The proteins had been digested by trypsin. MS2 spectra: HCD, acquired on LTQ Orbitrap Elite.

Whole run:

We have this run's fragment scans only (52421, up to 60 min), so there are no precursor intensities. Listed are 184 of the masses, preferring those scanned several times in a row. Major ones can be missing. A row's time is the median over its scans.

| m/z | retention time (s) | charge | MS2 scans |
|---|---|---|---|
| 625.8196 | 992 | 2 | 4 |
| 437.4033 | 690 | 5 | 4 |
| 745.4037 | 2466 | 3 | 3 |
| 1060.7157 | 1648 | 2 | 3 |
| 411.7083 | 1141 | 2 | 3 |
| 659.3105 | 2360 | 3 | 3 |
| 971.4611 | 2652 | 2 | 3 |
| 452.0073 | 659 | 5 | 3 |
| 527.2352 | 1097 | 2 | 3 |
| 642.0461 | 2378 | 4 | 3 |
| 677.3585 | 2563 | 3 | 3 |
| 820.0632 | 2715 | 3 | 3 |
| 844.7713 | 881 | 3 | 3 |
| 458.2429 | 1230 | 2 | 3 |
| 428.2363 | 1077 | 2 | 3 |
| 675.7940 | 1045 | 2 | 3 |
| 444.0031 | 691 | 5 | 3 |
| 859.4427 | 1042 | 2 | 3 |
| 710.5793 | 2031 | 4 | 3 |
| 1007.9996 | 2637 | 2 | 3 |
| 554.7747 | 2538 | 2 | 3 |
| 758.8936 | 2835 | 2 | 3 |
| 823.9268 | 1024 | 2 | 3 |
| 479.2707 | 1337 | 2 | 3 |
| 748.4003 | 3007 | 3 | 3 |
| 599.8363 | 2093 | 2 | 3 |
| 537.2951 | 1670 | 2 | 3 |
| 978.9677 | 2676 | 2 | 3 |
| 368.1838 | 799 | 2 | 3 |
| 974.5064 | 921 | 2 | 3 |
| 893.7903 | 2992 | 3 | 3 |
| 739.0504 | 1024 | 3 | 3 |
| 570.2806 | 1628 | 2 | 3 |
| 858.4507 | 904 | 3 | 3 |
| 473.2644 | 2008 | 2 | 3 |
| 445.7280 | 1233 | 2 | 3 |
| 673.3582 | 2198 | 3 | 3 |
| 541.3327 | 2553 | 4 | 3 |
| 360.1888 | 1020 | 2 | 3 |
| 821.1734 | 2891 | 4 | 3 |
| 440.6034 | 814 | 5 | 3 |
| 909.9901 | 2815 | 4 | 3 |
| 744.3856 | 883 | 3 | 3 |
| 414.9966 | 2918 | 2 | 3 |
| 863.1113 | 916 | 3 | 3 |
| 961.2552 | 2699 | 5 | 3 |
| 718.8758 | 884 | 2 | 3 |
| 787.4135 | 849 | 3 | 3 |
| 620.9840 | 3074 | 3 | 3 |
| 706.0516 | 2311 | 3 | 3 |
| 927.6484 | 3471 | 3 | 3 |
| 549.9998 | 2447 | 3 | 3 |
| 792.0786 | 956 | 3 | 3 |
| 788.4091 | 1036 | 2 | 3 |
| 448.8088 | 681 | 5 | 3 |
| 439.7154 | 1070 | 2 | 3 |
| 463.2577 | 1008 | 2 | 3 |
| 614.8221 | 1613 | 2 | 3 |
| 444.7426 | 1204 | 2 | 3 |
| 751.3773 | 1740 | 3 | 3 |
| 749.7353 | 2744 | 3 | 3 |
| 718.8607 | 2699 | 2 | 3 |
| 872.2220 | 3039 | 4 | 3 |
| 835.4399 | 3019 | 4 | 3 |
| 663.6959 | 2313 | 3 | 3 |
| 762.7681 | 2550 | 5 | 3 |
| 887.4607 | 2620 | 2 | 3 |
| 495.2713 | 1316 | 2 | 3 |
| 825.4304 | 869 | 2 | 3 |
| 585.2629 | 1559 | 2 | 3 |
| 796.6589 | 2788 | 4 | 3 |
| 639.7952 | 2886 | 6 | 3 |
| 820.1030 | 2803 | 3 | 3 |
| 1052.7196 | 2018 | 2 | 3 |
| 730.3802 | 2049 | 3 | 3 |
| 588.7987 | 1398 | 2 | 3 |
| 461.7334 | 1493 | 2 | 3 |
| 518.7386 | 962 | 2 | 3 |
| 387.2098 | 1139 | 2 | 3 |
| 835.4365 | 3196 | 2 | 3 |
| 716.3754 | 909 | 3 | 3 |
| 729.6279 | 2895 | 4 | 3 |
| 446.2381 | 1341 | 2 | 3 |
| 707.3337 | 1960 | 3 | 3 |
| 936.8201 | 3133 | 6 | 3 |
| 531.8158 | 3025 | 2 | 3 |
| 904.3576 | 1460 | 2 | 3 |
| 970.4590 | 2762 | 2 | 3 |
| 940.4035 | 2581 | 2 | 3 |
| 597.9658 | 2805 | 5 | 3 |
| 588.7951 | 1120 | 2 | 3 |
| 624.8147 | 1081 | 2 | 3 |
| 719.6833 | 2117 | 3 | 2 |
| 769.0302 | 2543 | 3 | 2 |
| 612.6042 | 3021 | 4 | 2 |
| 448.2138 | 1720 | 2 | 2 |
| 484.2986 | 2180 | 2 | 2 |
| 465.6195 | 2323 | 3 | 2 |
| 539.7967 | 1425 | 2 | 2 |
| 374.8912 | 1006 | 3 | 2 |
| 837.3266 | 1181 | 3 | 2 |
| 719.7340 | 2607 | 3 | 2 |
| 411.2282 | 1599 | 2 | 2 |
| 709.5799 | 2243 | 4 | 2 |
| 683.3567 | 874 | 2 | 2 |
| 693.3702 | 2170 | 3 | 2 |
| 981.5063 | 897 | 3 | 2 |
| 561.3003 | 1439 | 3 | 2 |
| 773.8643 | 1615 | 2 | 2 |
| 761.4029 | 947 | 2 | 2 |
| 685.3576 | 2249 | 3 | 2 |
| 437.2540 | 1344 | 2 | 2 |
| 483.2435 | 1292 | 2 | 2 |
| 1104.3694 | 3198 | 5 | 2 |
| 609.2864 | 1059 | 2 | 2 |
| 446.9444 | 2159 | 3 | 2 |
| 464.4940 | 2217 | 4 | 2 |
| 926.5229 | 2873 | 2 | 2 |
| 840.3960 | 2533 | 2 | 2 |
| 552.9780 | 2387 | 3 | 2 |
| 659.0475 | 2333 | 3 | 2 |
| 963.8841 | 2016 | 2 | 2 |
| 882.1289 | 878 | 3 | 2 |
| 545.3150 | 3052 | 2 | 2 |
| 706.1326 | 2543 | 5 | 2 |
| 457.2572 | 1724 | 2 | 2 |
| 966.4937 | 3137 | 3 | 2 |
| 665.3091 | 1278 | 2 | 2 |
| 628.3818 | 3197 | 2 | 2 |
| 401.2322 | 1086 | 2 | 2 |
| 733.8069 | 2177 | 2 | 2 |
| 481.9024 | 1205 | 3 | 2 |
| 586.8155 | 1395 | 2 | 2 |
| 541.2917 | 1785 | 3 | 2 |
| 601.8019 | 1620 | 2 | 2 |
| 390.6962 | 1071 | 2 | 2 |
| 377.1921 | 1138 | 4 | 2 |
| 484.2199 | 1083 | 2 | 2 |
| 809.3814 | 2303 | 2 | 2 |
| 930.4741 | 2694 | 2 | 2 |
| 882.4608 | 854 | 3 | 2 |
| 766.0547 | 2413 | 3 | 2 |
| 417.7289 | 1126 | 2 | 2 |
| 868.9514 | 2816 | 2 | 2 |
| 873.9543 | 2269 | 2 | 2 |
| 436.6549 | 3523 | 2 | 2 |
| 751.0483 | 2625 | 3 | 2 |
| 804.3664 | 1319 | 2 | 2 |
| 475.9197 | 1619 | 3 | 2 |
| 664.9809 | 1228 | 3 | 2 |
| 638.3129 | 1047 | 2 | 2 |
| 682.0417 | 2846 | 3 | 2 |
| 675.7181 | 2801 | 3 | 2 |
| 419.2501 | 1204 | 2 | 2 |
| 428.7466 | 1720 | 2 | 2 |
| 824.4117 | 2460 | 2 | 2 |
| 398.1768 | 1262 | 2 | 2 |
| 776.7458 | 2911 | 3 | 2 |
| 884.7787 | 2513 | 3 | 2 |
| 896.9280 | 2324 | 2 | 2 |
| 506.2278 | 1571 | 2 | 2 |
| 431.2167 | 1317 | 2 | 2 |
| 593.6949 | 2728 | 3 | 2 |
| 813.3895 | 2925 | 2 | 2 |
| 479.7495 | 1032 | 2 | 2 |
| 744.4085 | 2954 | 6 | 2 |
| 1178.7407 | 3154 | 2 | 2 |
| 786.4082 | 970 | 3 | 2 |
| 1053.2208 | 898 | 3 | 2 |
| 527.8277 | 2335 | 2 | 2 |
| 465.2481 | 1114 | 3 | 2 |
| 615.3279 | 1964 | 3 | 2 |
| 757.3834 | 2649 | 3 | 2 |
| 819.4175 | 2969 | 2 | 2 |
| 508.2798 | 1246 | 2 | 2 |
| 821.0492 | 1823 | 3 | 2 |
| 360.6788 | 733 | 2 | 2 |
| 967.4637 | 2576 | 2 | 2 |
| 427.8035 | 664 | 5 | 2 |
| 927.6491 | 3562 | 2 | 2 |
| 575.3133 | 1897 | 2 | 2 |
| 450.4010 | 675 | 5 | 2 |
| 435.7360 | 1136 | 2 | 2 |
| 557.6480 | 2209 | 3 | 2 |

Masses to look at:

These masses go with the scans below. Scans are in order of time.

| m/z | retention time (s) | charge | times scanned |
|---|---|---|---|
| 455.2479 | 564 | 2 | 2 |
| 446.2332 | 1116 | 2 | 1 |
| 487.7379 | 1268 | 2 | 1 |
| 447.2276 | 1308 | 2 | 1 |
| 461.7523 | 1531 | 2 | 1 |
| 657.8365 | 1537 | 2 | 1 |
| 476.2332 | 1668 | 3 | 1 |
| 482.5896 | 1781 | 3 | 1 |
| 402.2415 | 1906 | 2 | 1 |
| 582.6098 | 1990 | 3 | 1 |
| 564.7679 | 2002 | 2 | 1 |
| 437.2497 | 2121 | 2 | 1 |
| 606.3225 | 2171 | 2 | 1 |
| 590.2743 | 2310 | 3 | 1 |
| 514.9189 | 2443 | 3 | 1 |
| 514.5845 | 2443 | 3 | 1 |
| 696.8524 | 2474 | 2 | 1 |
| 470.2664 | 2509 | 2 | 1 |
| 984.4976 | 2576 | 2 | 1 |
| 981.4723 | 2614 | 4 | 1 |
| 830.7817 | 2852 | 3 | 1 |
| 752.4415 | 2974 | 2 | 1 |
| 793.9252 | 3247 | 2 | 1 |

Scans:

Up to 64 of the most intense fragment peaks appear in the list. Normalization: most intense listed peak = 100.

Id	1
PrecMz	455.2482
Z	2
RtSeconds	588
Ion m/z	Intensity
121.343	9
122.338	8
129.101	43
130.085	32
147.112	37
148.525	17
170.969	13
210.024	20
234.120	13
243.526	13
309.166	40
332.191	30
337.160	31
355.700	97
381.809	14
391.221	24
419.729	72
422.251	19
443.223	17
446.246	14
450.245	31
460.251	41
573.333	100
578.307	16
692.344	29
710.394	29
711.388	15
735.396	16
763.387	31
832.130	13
Interpreted peaks: y1-H2O at 129.101 | y1-NH3 at 130.085 | y1 at 147.112 | b7-H2O++ at 309.166 | y4 at 332.191 | b4 at 337.160 | y7++ at 355.700 | y8++ at 391.221 | y9++ at 419.729 | a5 at 422.251 | y5-NH3 at 443.223 | prec-H2O++ at 446.246 | b5 at 450.245 | y5 at 460.251 | y6 at 573.333 | b6 at 578.307 | b8 at 692.344 | y7 at 710.394 | b9 at 763.387
Putative IDs:
1. AGAHLQGGAK: 99%

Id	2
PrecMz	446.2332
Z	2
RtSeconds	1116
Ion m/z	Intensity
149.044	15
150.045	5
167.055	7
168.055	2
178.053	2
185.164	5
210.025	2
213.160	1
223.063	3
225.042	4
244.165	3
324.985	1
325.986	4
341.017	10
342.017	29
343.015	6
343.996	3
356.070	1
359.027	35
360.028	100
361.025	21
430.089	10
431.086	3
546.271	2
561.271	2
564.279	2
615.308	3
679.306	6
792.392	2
Interpreted peaks: a2 at 185.164 | b2 at 213.160 | y6-CH4SO at 615.308 | y6 at 679.306 | y7 at 792.392
Putative IDs:
1. VIADM(+15.99)QAK: 45%

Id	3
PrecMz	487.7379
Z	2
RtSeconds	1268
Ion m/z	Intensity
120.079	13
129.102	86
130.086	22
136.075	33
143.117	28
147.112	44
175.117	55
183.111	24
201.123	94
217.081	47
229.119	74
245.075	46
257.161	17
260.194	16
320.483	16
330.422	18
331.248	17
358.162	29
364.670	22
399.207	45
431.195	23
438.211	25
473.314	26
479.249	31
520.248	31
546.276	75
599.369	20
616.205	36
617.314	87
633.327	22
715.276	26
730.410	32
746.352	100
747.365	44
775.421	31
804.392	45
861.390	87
Interpreted peaks: immonium F at 120.079 | y1 at 175.117 | a2 at 201.123 | internal DE-CO at 217.081 | b2 at 229.119 | internal DE at 245.075 | b3 at 358.162 | y6-H2O++ at 364.670 | y3 at 399.207 | y7++ at 431.195 | y4 at 546.276 | y5 at 617.314 | y6 at 746.352 | y7 at 861.390
Putative IDs:
1. LDEAFSHR: 95%

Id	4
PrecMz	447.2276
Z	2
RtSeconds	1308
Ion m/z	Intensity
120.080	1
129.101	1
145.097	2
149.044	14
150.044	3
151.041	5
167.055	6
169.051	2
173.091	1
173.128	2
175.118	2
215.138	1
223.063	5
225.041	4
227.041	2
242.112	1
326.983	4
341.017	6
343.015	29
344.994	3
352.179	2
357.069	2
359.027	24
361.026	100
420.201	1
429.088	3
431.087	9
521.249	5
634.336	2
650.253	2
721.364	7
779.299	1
Interpreted peaks: a2 at 145.097 | b2 at 173.091 | y1 at 175.118 | b3-H2O at 242.112 | y6-H2O++ at 352.179 | y3 at 420.201 | y4 at 521.249 | y5 at 634.336 | y6 at 721.364
Putative IDs:
1. ATSLTMNR: 90%

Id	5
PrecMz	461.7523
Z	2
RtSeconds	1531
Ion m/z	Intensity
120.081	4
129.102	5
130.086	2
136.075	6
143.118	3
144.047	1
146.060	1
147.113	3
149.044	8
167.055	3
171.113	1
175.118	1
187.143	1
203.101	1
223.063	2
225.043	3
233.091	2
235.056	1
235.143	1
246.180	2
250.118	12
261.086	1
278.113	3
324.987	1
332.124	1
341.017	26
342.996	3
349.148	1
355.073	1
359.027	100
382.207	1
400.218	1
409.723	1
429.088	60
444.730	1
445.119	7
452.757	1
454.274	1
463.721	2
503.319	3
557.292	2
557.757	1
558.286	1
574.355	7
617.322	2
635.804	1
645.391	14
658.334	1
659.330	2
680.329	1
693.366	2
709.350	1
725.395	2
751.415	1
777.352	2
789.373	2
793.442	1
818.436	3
Interpreted peaks: y1-H2O at 129.102 | y1-NH3 at 130.086 | immonium Y at 136.075 | y1 at 147.113 | y2 at 246.180 | a2 at 250.118 | b2-NH3 at 261.086 | b2 at 278.113 | b3-NH3 at 332.124 | b3 at 349.148 | y5 at 503.319 | y6 at 574.355 | y7 at 645.391
Putative IDs:
1. NYAAGSLVK: 99%

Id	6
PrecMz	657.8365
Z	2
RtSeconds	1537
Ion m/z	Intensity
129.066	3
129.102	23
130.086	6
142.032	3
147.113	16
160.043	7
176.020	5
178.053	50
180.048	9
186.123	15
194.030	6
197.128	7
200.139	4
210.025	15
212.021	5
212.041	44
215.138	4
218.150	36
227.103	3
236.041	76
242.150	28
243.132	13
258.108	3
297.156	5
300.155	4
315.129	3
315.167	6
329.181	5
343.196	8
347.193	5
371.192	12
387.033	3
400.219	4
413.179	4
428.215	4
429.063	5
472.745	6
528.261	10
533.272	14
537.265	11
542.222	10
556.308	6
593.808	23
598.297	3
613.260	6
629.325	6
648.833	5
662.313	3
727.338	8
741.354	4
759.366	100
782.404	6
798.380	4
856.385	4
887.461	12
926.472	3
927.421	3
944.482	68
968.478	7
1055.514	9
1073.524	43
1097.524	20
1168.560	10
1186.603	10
Interpreted peaks: b2 at 129.066 | y1-H2O at 129.102 | y1-NH3 at 130.086 | y1 at 147.113 | internal GK at 186.123 | y2-H2O at 200.139 | internal LE-CO at 215.138 | y2 at 218.150 | internal PE at 227.103 | b3 at 242.150 | internal LE at 243.132 | internal EGK-H2O at 297.156 | internal LEG at 300.155 | internal EGK at 315.167 | y3-H2O at 329.181 | a4 at 343.196 | y3 at 347.193 | b4 at 371.192 | a5 at 400.219 | internal PEW at 413.179 | b5 at 428.215 | y8++ at 472.745 | y9-H2O++ at 528.261 | y4 at 533.272 | y9++ at 537.265 | internal PEWE at 542.222 | b6 at 556.308 | y10++ at 593.808 | internal PEWEA at 613.260 | y11++ at 629.325 | prec-H2O++ at 648.833 | y5 at 662.313 | y6-H2O at 741.354 | y6 at 759.366 | b8 at 782.404 | y7 at 887.461 | y8-H2O at 926.472 | y8 at 944.482 | b9 at 968.478 | y9-H2O at 1055.514 | y9 at 1073.524 | b10 at 1097.524 | b11 at 1168.560 | y10 at 1186.603
Putative IDs:
1. GALEGKPEWEAK: 99%

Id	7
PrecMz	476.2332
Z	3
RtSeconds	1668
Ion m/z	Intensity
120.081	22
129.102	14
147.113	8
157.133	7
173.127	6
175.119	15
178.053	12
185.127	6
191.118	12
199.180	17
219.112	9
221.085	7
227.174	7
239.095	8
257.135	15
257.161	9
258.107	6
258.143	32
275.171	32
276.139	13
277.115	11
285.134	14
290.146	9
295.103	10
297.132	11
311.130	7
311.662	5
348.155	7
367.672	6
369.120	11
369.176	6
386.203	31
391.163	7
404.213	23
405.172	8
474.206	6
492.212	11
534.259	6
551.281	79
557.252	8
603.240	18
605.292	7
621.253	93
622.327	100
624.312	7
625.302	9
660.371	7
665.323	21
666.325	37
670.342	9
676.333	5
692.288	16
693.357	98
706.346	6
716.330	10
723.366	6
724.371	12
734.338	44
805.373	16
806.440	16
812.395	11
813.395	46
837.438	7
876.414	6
Interpreted peaks: immonium F at 120.081 | y1-H2O at 129.102 | y1 at 147.113 | internal LA-CO at 157.133 | internal LA at 185.127 | internal AF-CO at 191.118 | internal AF at 219.112 | y2-H2O at 257.161 | internal EQ at 258.107 | y2-NH3 at 258.143 | y2 at 275.171 | b2 at 276.139 | internal FE at 277.115 | b5++ at 311.130 | y5++ at 311.662 | internal AFE at 348.155 | b6++ at 367.672 | y3-H2O at 386.203 | b3 at 391.163 | y3 at 404.213 | b4-H2O at 474.206 | b4 at 492.212 | y4-NH3 at 534.259 | y4 at 551.281 | b5-CH4SO at 557.252 | b5-H2O at 603.240 | y5-NH3 at 605.292 | b5 at 621.253 | b6-CH4SO at 670.342 | y6-NH3 at 676.333 | y6 at 693.357 | a6 at 706.346 | b6-H2O at 716.330 | b6 at 734.338 | b7 at 805.373 | y7 at 806.440 | b8 at 876.414
Putative IDs:
1. M(+15.99)KDTELAAFEQK: 99%

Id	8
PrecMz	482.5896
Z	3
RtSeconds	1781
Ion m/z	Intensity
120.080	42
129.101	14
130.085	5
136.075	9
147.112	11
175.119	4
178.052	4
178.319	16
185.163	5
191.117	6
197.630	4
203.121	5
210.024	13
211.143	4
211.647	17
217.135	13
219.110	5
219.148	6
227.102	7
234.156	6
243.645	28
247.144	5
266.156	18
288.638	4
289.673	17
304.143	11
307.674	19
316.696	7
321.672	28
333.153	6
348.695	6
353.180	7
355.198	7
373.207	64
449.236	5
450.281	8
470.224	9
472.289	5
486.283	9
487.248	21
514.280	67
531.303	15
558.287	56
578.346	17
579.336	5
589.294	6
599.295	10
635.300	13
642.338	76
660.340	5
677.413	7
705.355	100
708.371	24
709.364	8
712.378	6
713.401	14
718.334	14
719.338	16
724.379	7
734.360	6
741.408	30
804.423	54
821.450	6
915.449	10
Interpreted peaks: immonium F at 120.080 | y1-H2O at 129.101 | y1-NH3 at 130.085 | y1 at 147.112 | internal FA-CO at 191.117 | internal PL at 211.143 | internal FA at 219.110 | internal VF-CO at 219.148 | internal PE at 227.102 | internal VF at 247.144 | b2 at 304.143 | b5++ at 321.672 | internal FAN at 333.153 | y6++ at 353.180 | y3-H2O at 355.198 | y3 at 373.207 | b4-CH4SO at 450.281 | y4-NH3 at 470.224 | a4 at 486.283 | y4 at 487.248 | b4 at 514.280 | y5 at 558.287 | b5 at 642.338 | y6 at 705.355 | b6-NH3 at 724.379 | b6 at 741.408 | y7 at 804.423 | y8-NH3 at 915.449
Putative IDs:
1. M(+15.99)RPLQVFANPEK: 99%

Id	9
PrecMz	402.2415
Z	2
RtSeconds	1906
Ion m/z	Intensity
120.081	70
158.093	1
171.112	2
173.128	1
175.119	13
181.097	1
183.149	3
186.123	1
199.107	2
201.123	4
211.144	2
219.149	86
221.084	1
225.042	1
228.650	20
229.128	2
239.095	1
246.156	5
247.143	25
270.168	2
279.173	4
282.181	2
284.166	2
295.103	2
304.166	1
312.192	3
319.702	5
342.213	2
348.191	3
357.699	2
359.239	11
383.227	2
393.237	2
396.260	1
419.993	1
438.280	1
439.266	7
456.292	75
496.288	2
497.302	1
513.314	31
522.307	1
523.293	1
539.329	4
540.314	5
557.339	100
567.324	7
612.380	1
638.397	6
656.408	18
Interpreted peaks: immonium F at 120.081 | y1-NH3 at 158.093 | internal TP-CO at 171.112 | internal VT-CO at 173.128 | y1 at 175.119 | internal TP-H2O at 181.097 | internal PL-CO at 183.149 | internal TP at 199.107 | internal VT at 201.123 | internal PL at 211.144 | a2 at 219.149 | y4++ at 228.650 | y2-NH3 at 229.128 | y2 at 246.156 | b2 at 247.143 | y5-H2O++ at 270.168 | y5++ at 279.173 | internal PLA at 282.181 | internal TPL at 312.192 | y6-H2O++ at 319.702 | y3-NH3 at 342.213 | b3 at 348.191 | y3 at 359.239 | internal TPLA at 383.227 | prec-H2O++ at 393.237 | y4-H2O at 438.280 | y4-NH3 at 439.266 | y4 at 456.292 | y5-H2O at 539.329 | b5-H2O at 540.314 | y5 at 557.339 | y6-H2O at 638.397 | y6 at 656.408
Putative IDs:
1. FVTPLAR: 99%

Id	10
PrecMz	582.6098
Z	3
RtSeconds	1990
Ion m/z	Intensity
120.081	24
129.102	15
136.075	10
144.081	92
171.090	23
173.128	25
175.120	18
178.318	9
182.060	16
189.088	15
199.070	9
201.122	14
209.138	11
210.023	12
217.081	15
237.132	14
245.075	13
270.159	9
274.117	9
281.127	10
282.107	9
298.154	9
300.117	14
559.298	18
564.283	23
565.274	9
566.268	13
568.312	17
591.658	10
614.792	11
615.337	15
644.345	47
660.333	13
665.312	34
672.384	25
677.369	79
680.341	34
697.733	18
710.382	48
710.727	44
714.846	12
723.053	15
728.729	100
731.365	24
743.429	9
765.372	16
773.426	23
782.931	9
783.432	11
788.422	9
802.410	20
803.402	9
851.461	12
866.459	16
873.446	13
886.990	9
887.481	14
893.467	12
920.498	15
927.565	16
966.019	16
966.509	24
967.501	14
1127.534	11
Interpreted peaks: immonium F at 120.081 | y1-H2O at 129.102 | a2 at 189.088 | b2-H2O at 199.070 | b2 at 217.081 | b3-H2O at 300.117 | y10++ at 614.792 | y11++ at 665.312 | y12++ at 714.846 | y13++ at 765.372 | y7 at 866.459 | y8 at 967.501 | y9 at 1127.534
Putative IDs:
1. DTTVTTC(+57.02)TGVEMFRK: 90%

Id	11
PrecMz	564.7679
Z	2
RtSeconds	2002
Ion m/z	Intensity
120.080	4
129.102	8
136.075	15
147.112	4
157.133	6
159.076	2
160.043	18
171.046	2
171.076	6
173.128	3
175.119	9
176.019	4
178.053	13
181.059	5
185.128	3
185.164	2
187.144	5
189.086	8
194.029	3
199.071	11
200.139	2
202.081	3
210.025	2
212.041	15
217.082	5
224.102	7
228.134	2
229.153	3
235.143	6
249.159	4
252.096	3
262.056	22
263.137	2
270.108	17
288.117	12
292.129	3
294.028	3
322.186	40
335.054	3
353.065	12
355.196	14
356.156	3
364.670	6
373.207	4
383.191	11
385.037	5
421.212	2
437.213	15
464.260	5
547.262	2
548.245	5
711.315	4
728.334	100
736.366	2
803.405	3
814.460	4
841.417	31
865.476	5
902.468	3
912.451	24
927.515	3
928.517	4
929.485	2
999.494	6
Interpreted peaks: immonium F at 120.080 | immonium Y at 136.075 | internal AL-CO at 157.133 | internal SA at 159.076 | y1 at 175.119 | internal AL at 185.128 | a2 at 189.086 | b2-H2O at 199.071 | b2 at 217.082 | b3-H2O at 270.108 | b3 at 288.117 | internal YQ at 292.129 | y2 at 322.186 | y5-NH3++ at 356.156 | y5++ at 364.670 | b4-H2O at 383.191 | y6++ at 421.212 | y3 at 437.213 | y4-H2O at 547.262 | y4-NH3 at 548.245 | y5 at 728.334 | y6 at 841.417 | y7 at 912.451 | y8 at 999.494
Putative IDs:
1. ESALYQDFR: 99%

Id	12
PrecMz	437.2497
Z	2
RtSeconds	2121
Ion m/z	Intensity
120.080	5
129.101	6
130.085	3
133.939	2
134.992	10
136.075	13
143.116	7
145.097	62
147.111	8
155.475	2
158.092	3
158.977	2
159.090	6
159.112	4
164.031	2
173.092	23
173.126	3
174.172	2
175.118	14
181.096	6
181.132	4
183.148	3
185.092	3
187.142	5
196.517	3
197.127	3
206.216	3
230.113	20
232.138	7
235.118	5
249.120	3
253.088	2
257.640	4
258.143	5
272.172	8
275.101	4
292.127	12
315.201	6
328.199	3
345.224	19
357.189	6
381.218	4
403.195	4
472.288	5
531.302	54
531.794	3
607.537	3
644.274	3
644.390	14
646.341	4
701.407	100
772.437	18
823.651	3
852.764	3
Interpreted peaks: a2 at 145.097 | y1-NH3 at 158.092 | immonium W at 159.090 | b2 at 173.092 | y1 at 175.118 | b3 at 230.113 | y2 at 232.138 | y4-NH3++ at 257.640 | y3-NH3 at 328.199 | y3 at 345.224 | internal GLW at 357.189 | y4 at 531.302 | y5 at 644.390 | y6 at 701.407 | y7 at 772.437
Putative IDs:
1. TAGLWIGR: 99%

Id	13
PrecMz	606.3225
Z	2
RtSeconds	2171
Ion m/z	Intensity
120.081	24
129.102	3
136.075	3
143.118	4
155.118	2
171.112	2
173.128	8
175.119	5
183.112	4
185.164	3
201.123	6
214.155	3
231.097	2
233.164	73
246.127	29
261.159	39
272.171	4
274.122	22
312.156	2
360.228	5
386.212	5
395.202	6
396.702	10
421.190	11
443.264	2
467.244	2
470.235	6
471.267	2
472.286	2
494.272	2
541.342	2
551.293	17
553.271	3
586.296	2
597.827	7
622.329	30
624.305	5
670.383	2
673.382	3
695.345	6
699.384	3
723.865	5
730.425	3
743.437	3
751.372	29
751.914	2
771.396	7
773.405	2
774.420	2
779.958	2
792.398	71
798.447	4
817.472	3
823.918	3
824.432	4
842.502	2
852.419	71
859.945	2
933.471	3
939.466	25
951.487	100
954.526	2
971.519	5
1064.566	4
Interpreted peaks: immonium F at 120.081 | immonium Y at 136.075 | internal VT-CO at 173.128 | y1 at 175.119 | internal VT-H2O at 183.112 | internal VT at 201.123 | internal TE at 231.097 | a2 at 233.164 | b2 at 261.159 | b3 at 360.228 | y3 at 395.202 | b4-H2O at 443.264 | y9-H2O++ at 467.244 | y4 at 494.272 | y5 at 551.293 | y6 at 622.329 | y7 at 751.372 | y8 at 852.419 | y9-H2O at 933.471 | y9 at 951.487 | y10 at 1064.566
Putative IDs:
1. FIVTEAGVGYR: 99%

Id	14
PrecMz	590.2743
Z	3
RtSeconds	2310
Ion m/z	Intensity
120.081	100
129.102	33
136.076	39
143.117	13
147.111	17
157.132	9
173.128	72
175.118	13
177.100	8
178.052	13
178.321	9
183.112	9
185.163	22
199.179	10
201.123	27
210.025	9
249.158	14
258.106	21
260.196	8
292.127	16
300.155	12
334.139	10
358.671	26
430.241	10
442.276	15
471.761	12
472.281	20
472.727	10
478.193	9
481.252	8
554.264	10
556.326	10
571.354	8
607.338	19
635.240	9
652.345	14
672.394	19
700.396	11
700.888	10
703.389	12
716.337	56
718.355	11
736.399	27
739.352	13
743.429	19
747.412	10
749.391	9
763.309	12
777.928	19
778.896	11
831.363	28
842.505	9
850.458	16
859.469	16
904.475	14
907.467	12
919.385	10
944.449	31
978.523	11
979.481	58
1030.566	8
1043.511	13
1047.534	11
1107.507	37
Interpreted peaks: immonium F at 120.081 | y1-H2O at 129.102 | immonium Y at 136.076 | y1 at 147.111 | y3-H2O++ at 177.100 | internal ADA at 258.106 | b3 at 292.127 | internal DAI at 300.155 | internal FAD at 334.139 | y6++ at 358.671 | y8++ at 472.727 | b5 at 478.193 | y9++ at 554.264 | y6 at 716.337 | y13++ at 739.352 | y7 at 831.363 | y8 at 944.449 | y9-CH4SO at 1043.511 | y9 at 1107.507
Putative IDs:
1. SGFADAIYLDPM(+15.99)THSK: 90%

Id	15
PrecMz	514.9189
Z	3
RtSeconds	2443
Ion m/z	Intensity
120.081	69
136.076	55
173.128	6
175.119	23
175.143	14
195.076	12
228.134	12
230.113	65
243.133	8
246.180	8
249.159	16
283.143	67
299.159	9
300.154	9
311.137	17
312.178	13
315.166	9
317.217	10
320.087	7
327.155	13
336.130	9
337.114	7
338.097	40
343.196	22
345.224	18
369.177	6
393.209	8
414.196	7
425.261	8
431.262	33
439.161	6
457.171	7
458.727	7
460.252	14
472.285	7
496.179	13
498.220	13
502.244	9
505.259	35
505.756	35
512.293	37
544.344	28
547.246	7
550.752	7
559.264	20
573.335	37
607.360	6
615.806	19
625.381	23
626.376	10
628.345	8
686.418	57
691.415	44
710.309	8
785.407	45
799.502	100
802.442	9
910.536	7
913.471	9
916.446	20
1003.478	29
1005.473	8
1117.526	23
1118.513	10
Interpreted peaks: immonium F at 120.081 | immonium Y at 136.076 | y1 at 175.119 | a2 at 283.143 | b2 at 311.137 | y2 at 312.178 | internal INS at 315.166 | y6++ at 393.209 | y3 at 425.261 | y7++ at 458.727 | y8++ at 502.244 | y4 at 512.293 | y9-NH3++ at 550.752 | y9++ at 559.264 | y10++ at 615.806 | y5 at 625.381 | y6 at 785.407 | y7 at 916.446 | y8 at 1003.478 | y9 at 1117.526
Putative IDs:
1. FYINSMC(+57.02)LSLHR at M+2: 99%

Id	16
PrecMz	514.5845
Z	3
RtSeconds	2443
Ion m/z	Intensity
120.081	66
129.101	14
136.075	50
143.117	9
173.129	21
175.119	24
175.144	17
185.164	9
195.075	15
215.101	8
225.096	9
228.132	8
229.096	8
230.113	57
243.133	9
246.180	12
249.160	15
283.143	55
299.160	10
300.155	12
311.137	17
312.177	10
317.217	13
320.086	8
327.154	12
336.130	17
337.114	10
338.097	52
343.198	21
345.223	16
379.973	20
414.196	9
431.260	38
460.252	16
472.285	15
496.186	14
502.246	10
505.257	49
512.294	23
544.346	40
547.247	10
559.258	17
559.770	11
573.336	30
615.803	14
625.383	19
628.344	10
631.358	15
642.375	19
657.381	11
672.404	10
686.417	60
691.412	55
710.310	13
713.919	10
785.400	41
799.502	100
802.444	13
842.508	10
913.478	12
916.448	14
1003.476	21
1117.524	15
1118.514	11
Interpreted peaks: immonium F at 120.081 | immonium Y at 136.075 | y1 at 175.119 | a2 at 283.143 | b2 at 311.137 | y2 at 312.177 | y8++ at 502.246 | y4 at 512.294 | y9++ at 559.258 | y10++ at 615.803 | y5 at 625.383 | y6 at 785.400 | y7 at 916.448 | y8 at 1003.476 | y9 at 1117.524
Putative IDs:
1. FYINSMC(+57.02)LSLHR at M+1: 99%

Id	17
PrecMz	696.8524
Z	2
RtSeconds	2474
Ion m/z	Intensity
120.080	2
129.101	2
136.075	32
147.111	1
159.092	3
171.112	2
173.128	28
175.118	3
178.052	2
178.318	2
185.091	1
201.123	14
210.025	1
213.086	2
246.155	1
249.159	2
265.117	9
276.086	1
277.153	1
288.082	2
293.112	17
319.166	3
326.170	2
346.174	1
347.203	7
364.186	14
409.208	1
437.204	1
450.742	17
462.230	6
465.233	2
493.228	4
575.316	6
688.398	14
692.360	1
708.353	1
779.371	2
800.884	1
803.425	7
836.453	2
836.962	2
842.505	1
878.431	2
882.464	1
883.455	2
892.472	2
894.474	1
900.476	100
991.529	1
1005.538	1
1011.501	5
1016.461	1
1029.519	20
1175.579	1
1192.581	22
Interpreted peaks: immonium Y at 136.075 | a2 at 173.128 | y1 at 175.118 | internal PD-CO at 185.091 | b2 at 201.123 | internal PD at 213.086 | y2 at 246.155 | internal LY-CO at 249.159 | internal YE-CO at 265.117 | internal LY at 277.153 | internal YE at 293.112 | internal PDL at 326.170 | b3-H2O at 346.174 | y3 at 347.203 | b3 at 364.186 | y8++ at 450.742 | y4 at 462.230 | a4 at 465.233 | b4 at 493.228 | y5 at 575.316 | y6 at 688.398 | y7 at 803.425 | y8-H2O at 882.464 | y8-NH3 at 883.455 | y8 at 900.476 | y9-H2O at 1011.501 | y9 at 1029.519 | y10 at 1192.581
Putative IDs:
1. SLYEPDLLDTAR: 99%

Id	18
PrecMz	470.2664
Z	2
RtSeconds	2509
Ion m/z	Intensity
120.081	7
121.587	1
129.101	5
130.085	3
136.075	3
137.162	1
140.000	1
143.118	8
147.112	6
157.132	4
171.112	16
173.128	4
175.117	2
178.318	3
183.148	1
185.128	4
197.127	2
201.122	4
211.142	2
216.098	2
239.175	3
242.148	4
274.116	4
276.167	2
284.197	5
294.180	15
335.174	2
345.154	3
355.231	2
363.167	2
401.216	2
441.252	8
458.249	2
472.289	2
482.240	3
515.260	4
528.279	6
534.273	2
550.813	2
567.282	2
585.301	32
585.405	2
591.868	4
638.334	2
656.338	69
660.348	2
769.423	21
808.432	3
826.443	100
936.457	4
Interpreted peaks: immonium F at 120.081 | y1-H2O at 129.101 | y1-NH3 at 130.085 | a2 at 143.118 | y1 at 147.112 | internal IA-CO at 157.132 | b2 at 171.112 | internal IA at 185.128 | internal AGS at 216.098 | internal GIA at 242.148 | b3 at 284.197 | y2 at 294.180 | b4 at 355.231 | internal AGSF at 363.167 | y3 at 441.252 | y4 at 528.279 | y5 at 585.301 | y6-H2O at 638.334 | y6 at 656.338 | y7 at 769.423 | y8-H2O at 808.432 | y8 at 826.443
Putative IDs:
1. IGIAGSFFK: 99%

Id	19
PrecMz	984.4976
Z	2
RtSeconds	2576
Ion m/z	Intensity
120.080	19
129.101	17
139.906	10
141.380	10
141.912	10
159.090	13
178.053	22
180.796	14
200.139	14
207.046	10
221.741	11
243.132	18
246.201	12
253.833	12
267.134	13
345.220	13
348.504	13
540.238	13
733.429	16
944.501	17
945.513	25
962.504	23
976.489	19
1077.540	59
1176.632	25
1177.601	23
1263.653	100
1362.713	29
Interpreted peaks: immonium F at 120.080 | b2 at 243.132 | y7 at 733.429 | y9-H2O at 944.501 | y9-NH3 at 945.513 | y10 at 1077.540 | y11 at 1176.632 | y12 at 1263.653 | y13 at 1362.713
Putative IDs:
1. LEFSEVSVDQTTGSVTLR: 90%

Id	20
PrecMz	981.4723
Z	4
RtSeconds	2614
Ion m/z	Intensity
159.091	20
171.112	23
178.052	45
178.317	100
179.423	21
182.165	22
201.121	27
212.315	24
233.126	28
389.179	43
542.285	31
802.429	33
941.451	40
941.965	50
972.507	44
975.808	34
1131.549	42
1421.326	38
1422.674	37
Interpreted peaks: no ion series assigned
Putative IDs: unknown

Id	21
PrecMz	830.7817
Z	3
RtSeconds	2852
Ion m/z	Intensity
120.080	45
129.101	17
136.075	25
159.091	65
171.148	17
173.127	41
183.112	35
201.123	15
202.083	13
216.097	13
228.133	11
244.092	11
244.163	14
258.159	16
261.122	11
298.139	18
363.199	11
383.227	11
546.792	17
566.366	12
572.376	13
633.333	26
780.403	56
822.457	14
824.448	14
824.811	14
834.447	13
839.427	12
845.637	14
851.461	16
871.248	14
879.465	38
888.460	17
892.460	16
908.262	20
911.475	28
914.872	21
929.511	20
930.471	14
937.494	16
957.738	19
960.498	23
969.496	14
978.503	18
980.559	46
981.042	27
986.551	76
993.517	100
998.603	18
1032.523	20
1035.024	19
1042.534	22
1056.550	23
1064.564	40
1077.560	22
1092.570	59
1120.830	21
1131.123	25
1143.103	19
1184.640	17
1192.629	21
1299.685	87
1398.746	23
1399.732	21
Interpreted peaks: b2-NH3++ at 120.080 | y1-H2O at 129.101 | immonium Y at 136.075 | b9++ at 546.792 | y5 at 572.376 | b5 at 633.333 | b6 at 780.403 | b15++ at 839.427 | b7 at 879.465 | y17++ at 929.511 | y18-NH3++ at 978.503 | b8 at 993.517 | y9 at 998.603 | b9 at 1092.570 | y11 at 1184.640 | y12 at 1299.685 | y13 at 1398.746
Putative IDs:
1. RVVYDFVNVVN(+0.98)GEANLQQALIK: 90%

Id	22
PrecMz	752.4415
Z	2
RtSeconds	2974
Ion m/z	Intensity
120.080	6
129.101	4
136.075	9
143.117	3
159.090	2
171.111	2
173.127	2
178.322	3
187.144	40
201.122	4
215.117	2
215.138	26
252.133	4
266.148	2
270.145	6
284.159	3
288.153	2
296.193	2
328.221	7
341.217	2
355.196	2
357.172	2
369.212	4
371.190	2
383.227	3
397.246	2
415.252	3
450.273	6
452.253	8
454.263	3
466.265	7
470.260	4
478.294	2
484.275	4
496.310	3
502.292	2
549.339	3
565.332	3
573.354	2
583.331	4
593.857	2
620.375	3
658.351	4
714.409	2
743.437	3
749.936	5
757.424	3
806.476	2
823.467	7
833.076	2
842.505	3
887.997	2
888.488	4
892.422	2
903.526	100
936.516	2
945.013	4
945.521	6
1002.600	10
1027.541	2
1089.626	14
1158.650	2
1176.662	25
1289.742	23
Interpreted peaks: immonium F at 120.080 | y1-H2O at 129.101 | internal VA-CO at 143.117 | internal VA at 171.111 | internal LS-CO at 173.127 | a2 at 187.144 | internal LS at 201.122 | b2 at 215.138 | internal SVP-H2O at 266.148 | internal LSS-H2O at 270.145 | internal SVP at 284.159 | internal LSS at 288.153 | b3 at 328.221 | internal PSVA at 355.196 | internal SSVP at 371.190 | internal VPSV at 383.227 | b4-H2O at 397.246 | b4 at 415.252 | y4 at 450.273 | internal PSVAV at 454.263 | b5-H2O at 484.275 | b5 at 502.292 | y5 at 549.339 | y6 at 620.375 | prec-H2O++ at 743.437 | y8 at 806.476 | y9 at 903.526 | y10 at 1002.600 | y11 at 1089.626 | y12-H2O at 1158.650 | y12 at 1176.662 | y13 at 1289.742
Putative IDs:
1. TILSSVPSVAVFGVK: 99%

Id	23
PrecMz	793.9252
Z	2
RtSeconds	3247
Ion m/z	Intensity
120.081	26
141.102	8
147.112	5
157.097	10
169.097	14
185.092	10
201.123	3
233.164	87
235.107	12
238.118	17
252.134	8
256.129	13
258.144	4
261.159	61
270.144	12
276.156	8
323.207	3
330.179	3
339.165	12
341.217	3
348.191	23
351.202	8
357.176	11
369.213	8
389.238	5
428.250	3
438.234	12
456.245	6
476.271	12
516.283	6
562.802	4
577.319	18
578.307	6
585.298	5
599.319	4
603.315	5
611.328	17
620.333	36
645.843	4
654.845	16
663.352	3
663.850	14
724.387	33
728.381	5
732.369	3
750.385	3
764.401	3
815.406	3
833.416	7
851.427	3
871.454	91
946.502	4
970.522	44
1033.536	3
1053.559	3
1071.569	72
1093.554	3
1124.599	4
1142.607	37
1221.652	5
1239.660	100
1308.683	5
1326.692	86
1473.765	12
Interpreted peaks: immonium F at 120.081 | internal PA-CO at 141.102 | y1 at 147.112 | internal SP-CO at 157.097 | internal PA at 169.097 | internal SP at 185.092 | internal TV at 201.123 | a2 at 233.164 | internal FS at 235.107 | internal SPA-H2O at 238.118 | internal PAT-H2O at 252.134 | internal SPA at 256.129 | y2-H2O at 258.144 | b2 at 261.159 | internal PAT at 270.144 | y2 at 276.156 | b3-H2O at 330.179 | b3 at 348.191 | internal SPAT at 357.176 | internal PATV at 369.213 | y3 at 389.238 | y4 at 476.271 | b5 at 516.283 | y10-H2O++ at 562.802 | y5 at 577.319 | b6-H2O at 599.319 | y11-H2O++ at 611.328 | y11++ at 620.333 | y12-H2O++ at 654.845 | internal PATVFF at 663.352 | y12++ at 663.850 | y6 at 724.387 | y13-H2O++ at 728.381 | y7 at 871.454 | y8 at 970.522 | y9-H2O at 1053.559 | y9 at 1071.569 | y10-H2O at 1124.599 | y10 at 1142.607 | y11-H2O at 1221.652 | y11 at 1239.660 | y12-H2O at 1308.683 | y12 at 1326.692 | y13 at 1473.765
Putative IDs:
1. IFSPATVFFTSIEK: 99%

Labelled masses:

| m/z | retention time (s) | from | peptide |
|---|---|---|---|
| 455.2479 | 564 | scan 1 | AGAHLQGGAK |
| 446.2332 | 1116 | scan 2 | VIADM(+15.99)QAK (only a guess) |
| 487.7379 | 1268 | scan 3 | LDEAFSHR |
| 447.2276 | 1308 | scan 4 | ATSLTMNR |
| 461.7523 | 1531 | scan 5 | NYAAGSLVK |
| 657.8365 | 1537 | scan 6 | GALEGKPEWEAK |
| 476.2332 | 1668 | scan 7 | M(+15.99)KDTELAAFEQK |
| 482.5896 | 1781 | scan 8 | M(+15.99)RPLQVFANPEK |
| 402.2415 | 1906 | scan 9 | FVTPLAR |
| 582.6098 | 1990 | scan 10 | DTTVTTC(+57.02)TGVEMFRK |
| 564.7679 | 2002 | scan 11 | ESALYQDFR |
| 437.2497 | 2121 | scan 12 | TAGLWIGR |
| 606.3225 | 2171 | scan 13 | FIVTEAGVGYR |
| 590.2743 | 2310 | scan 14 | SGFADAIYLDPM(+15.99)THSK |
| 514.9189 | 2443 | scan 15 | FYINSMC(+57.02)LSLHR at M+2 |
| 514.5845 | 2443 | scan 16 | FYINSMC(+57.02)LSLHR at M+1 |
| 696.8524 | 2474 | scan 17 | SLYEPDLLDTAR |
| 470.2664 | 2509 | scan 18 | IGIAGSFFK |
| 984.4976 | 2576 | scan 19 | LEFSEVSVDQTTGSVTLR |
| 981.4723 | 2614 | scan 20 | unassigned |
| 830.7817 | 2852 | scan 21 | RVVYDFVNVVN(+0.98)GEANLQQALIK |
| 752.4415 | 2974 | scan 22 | TILSSVPSVAVFGVK |
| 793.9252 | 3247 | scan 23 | IFSPATVFFTSIEK |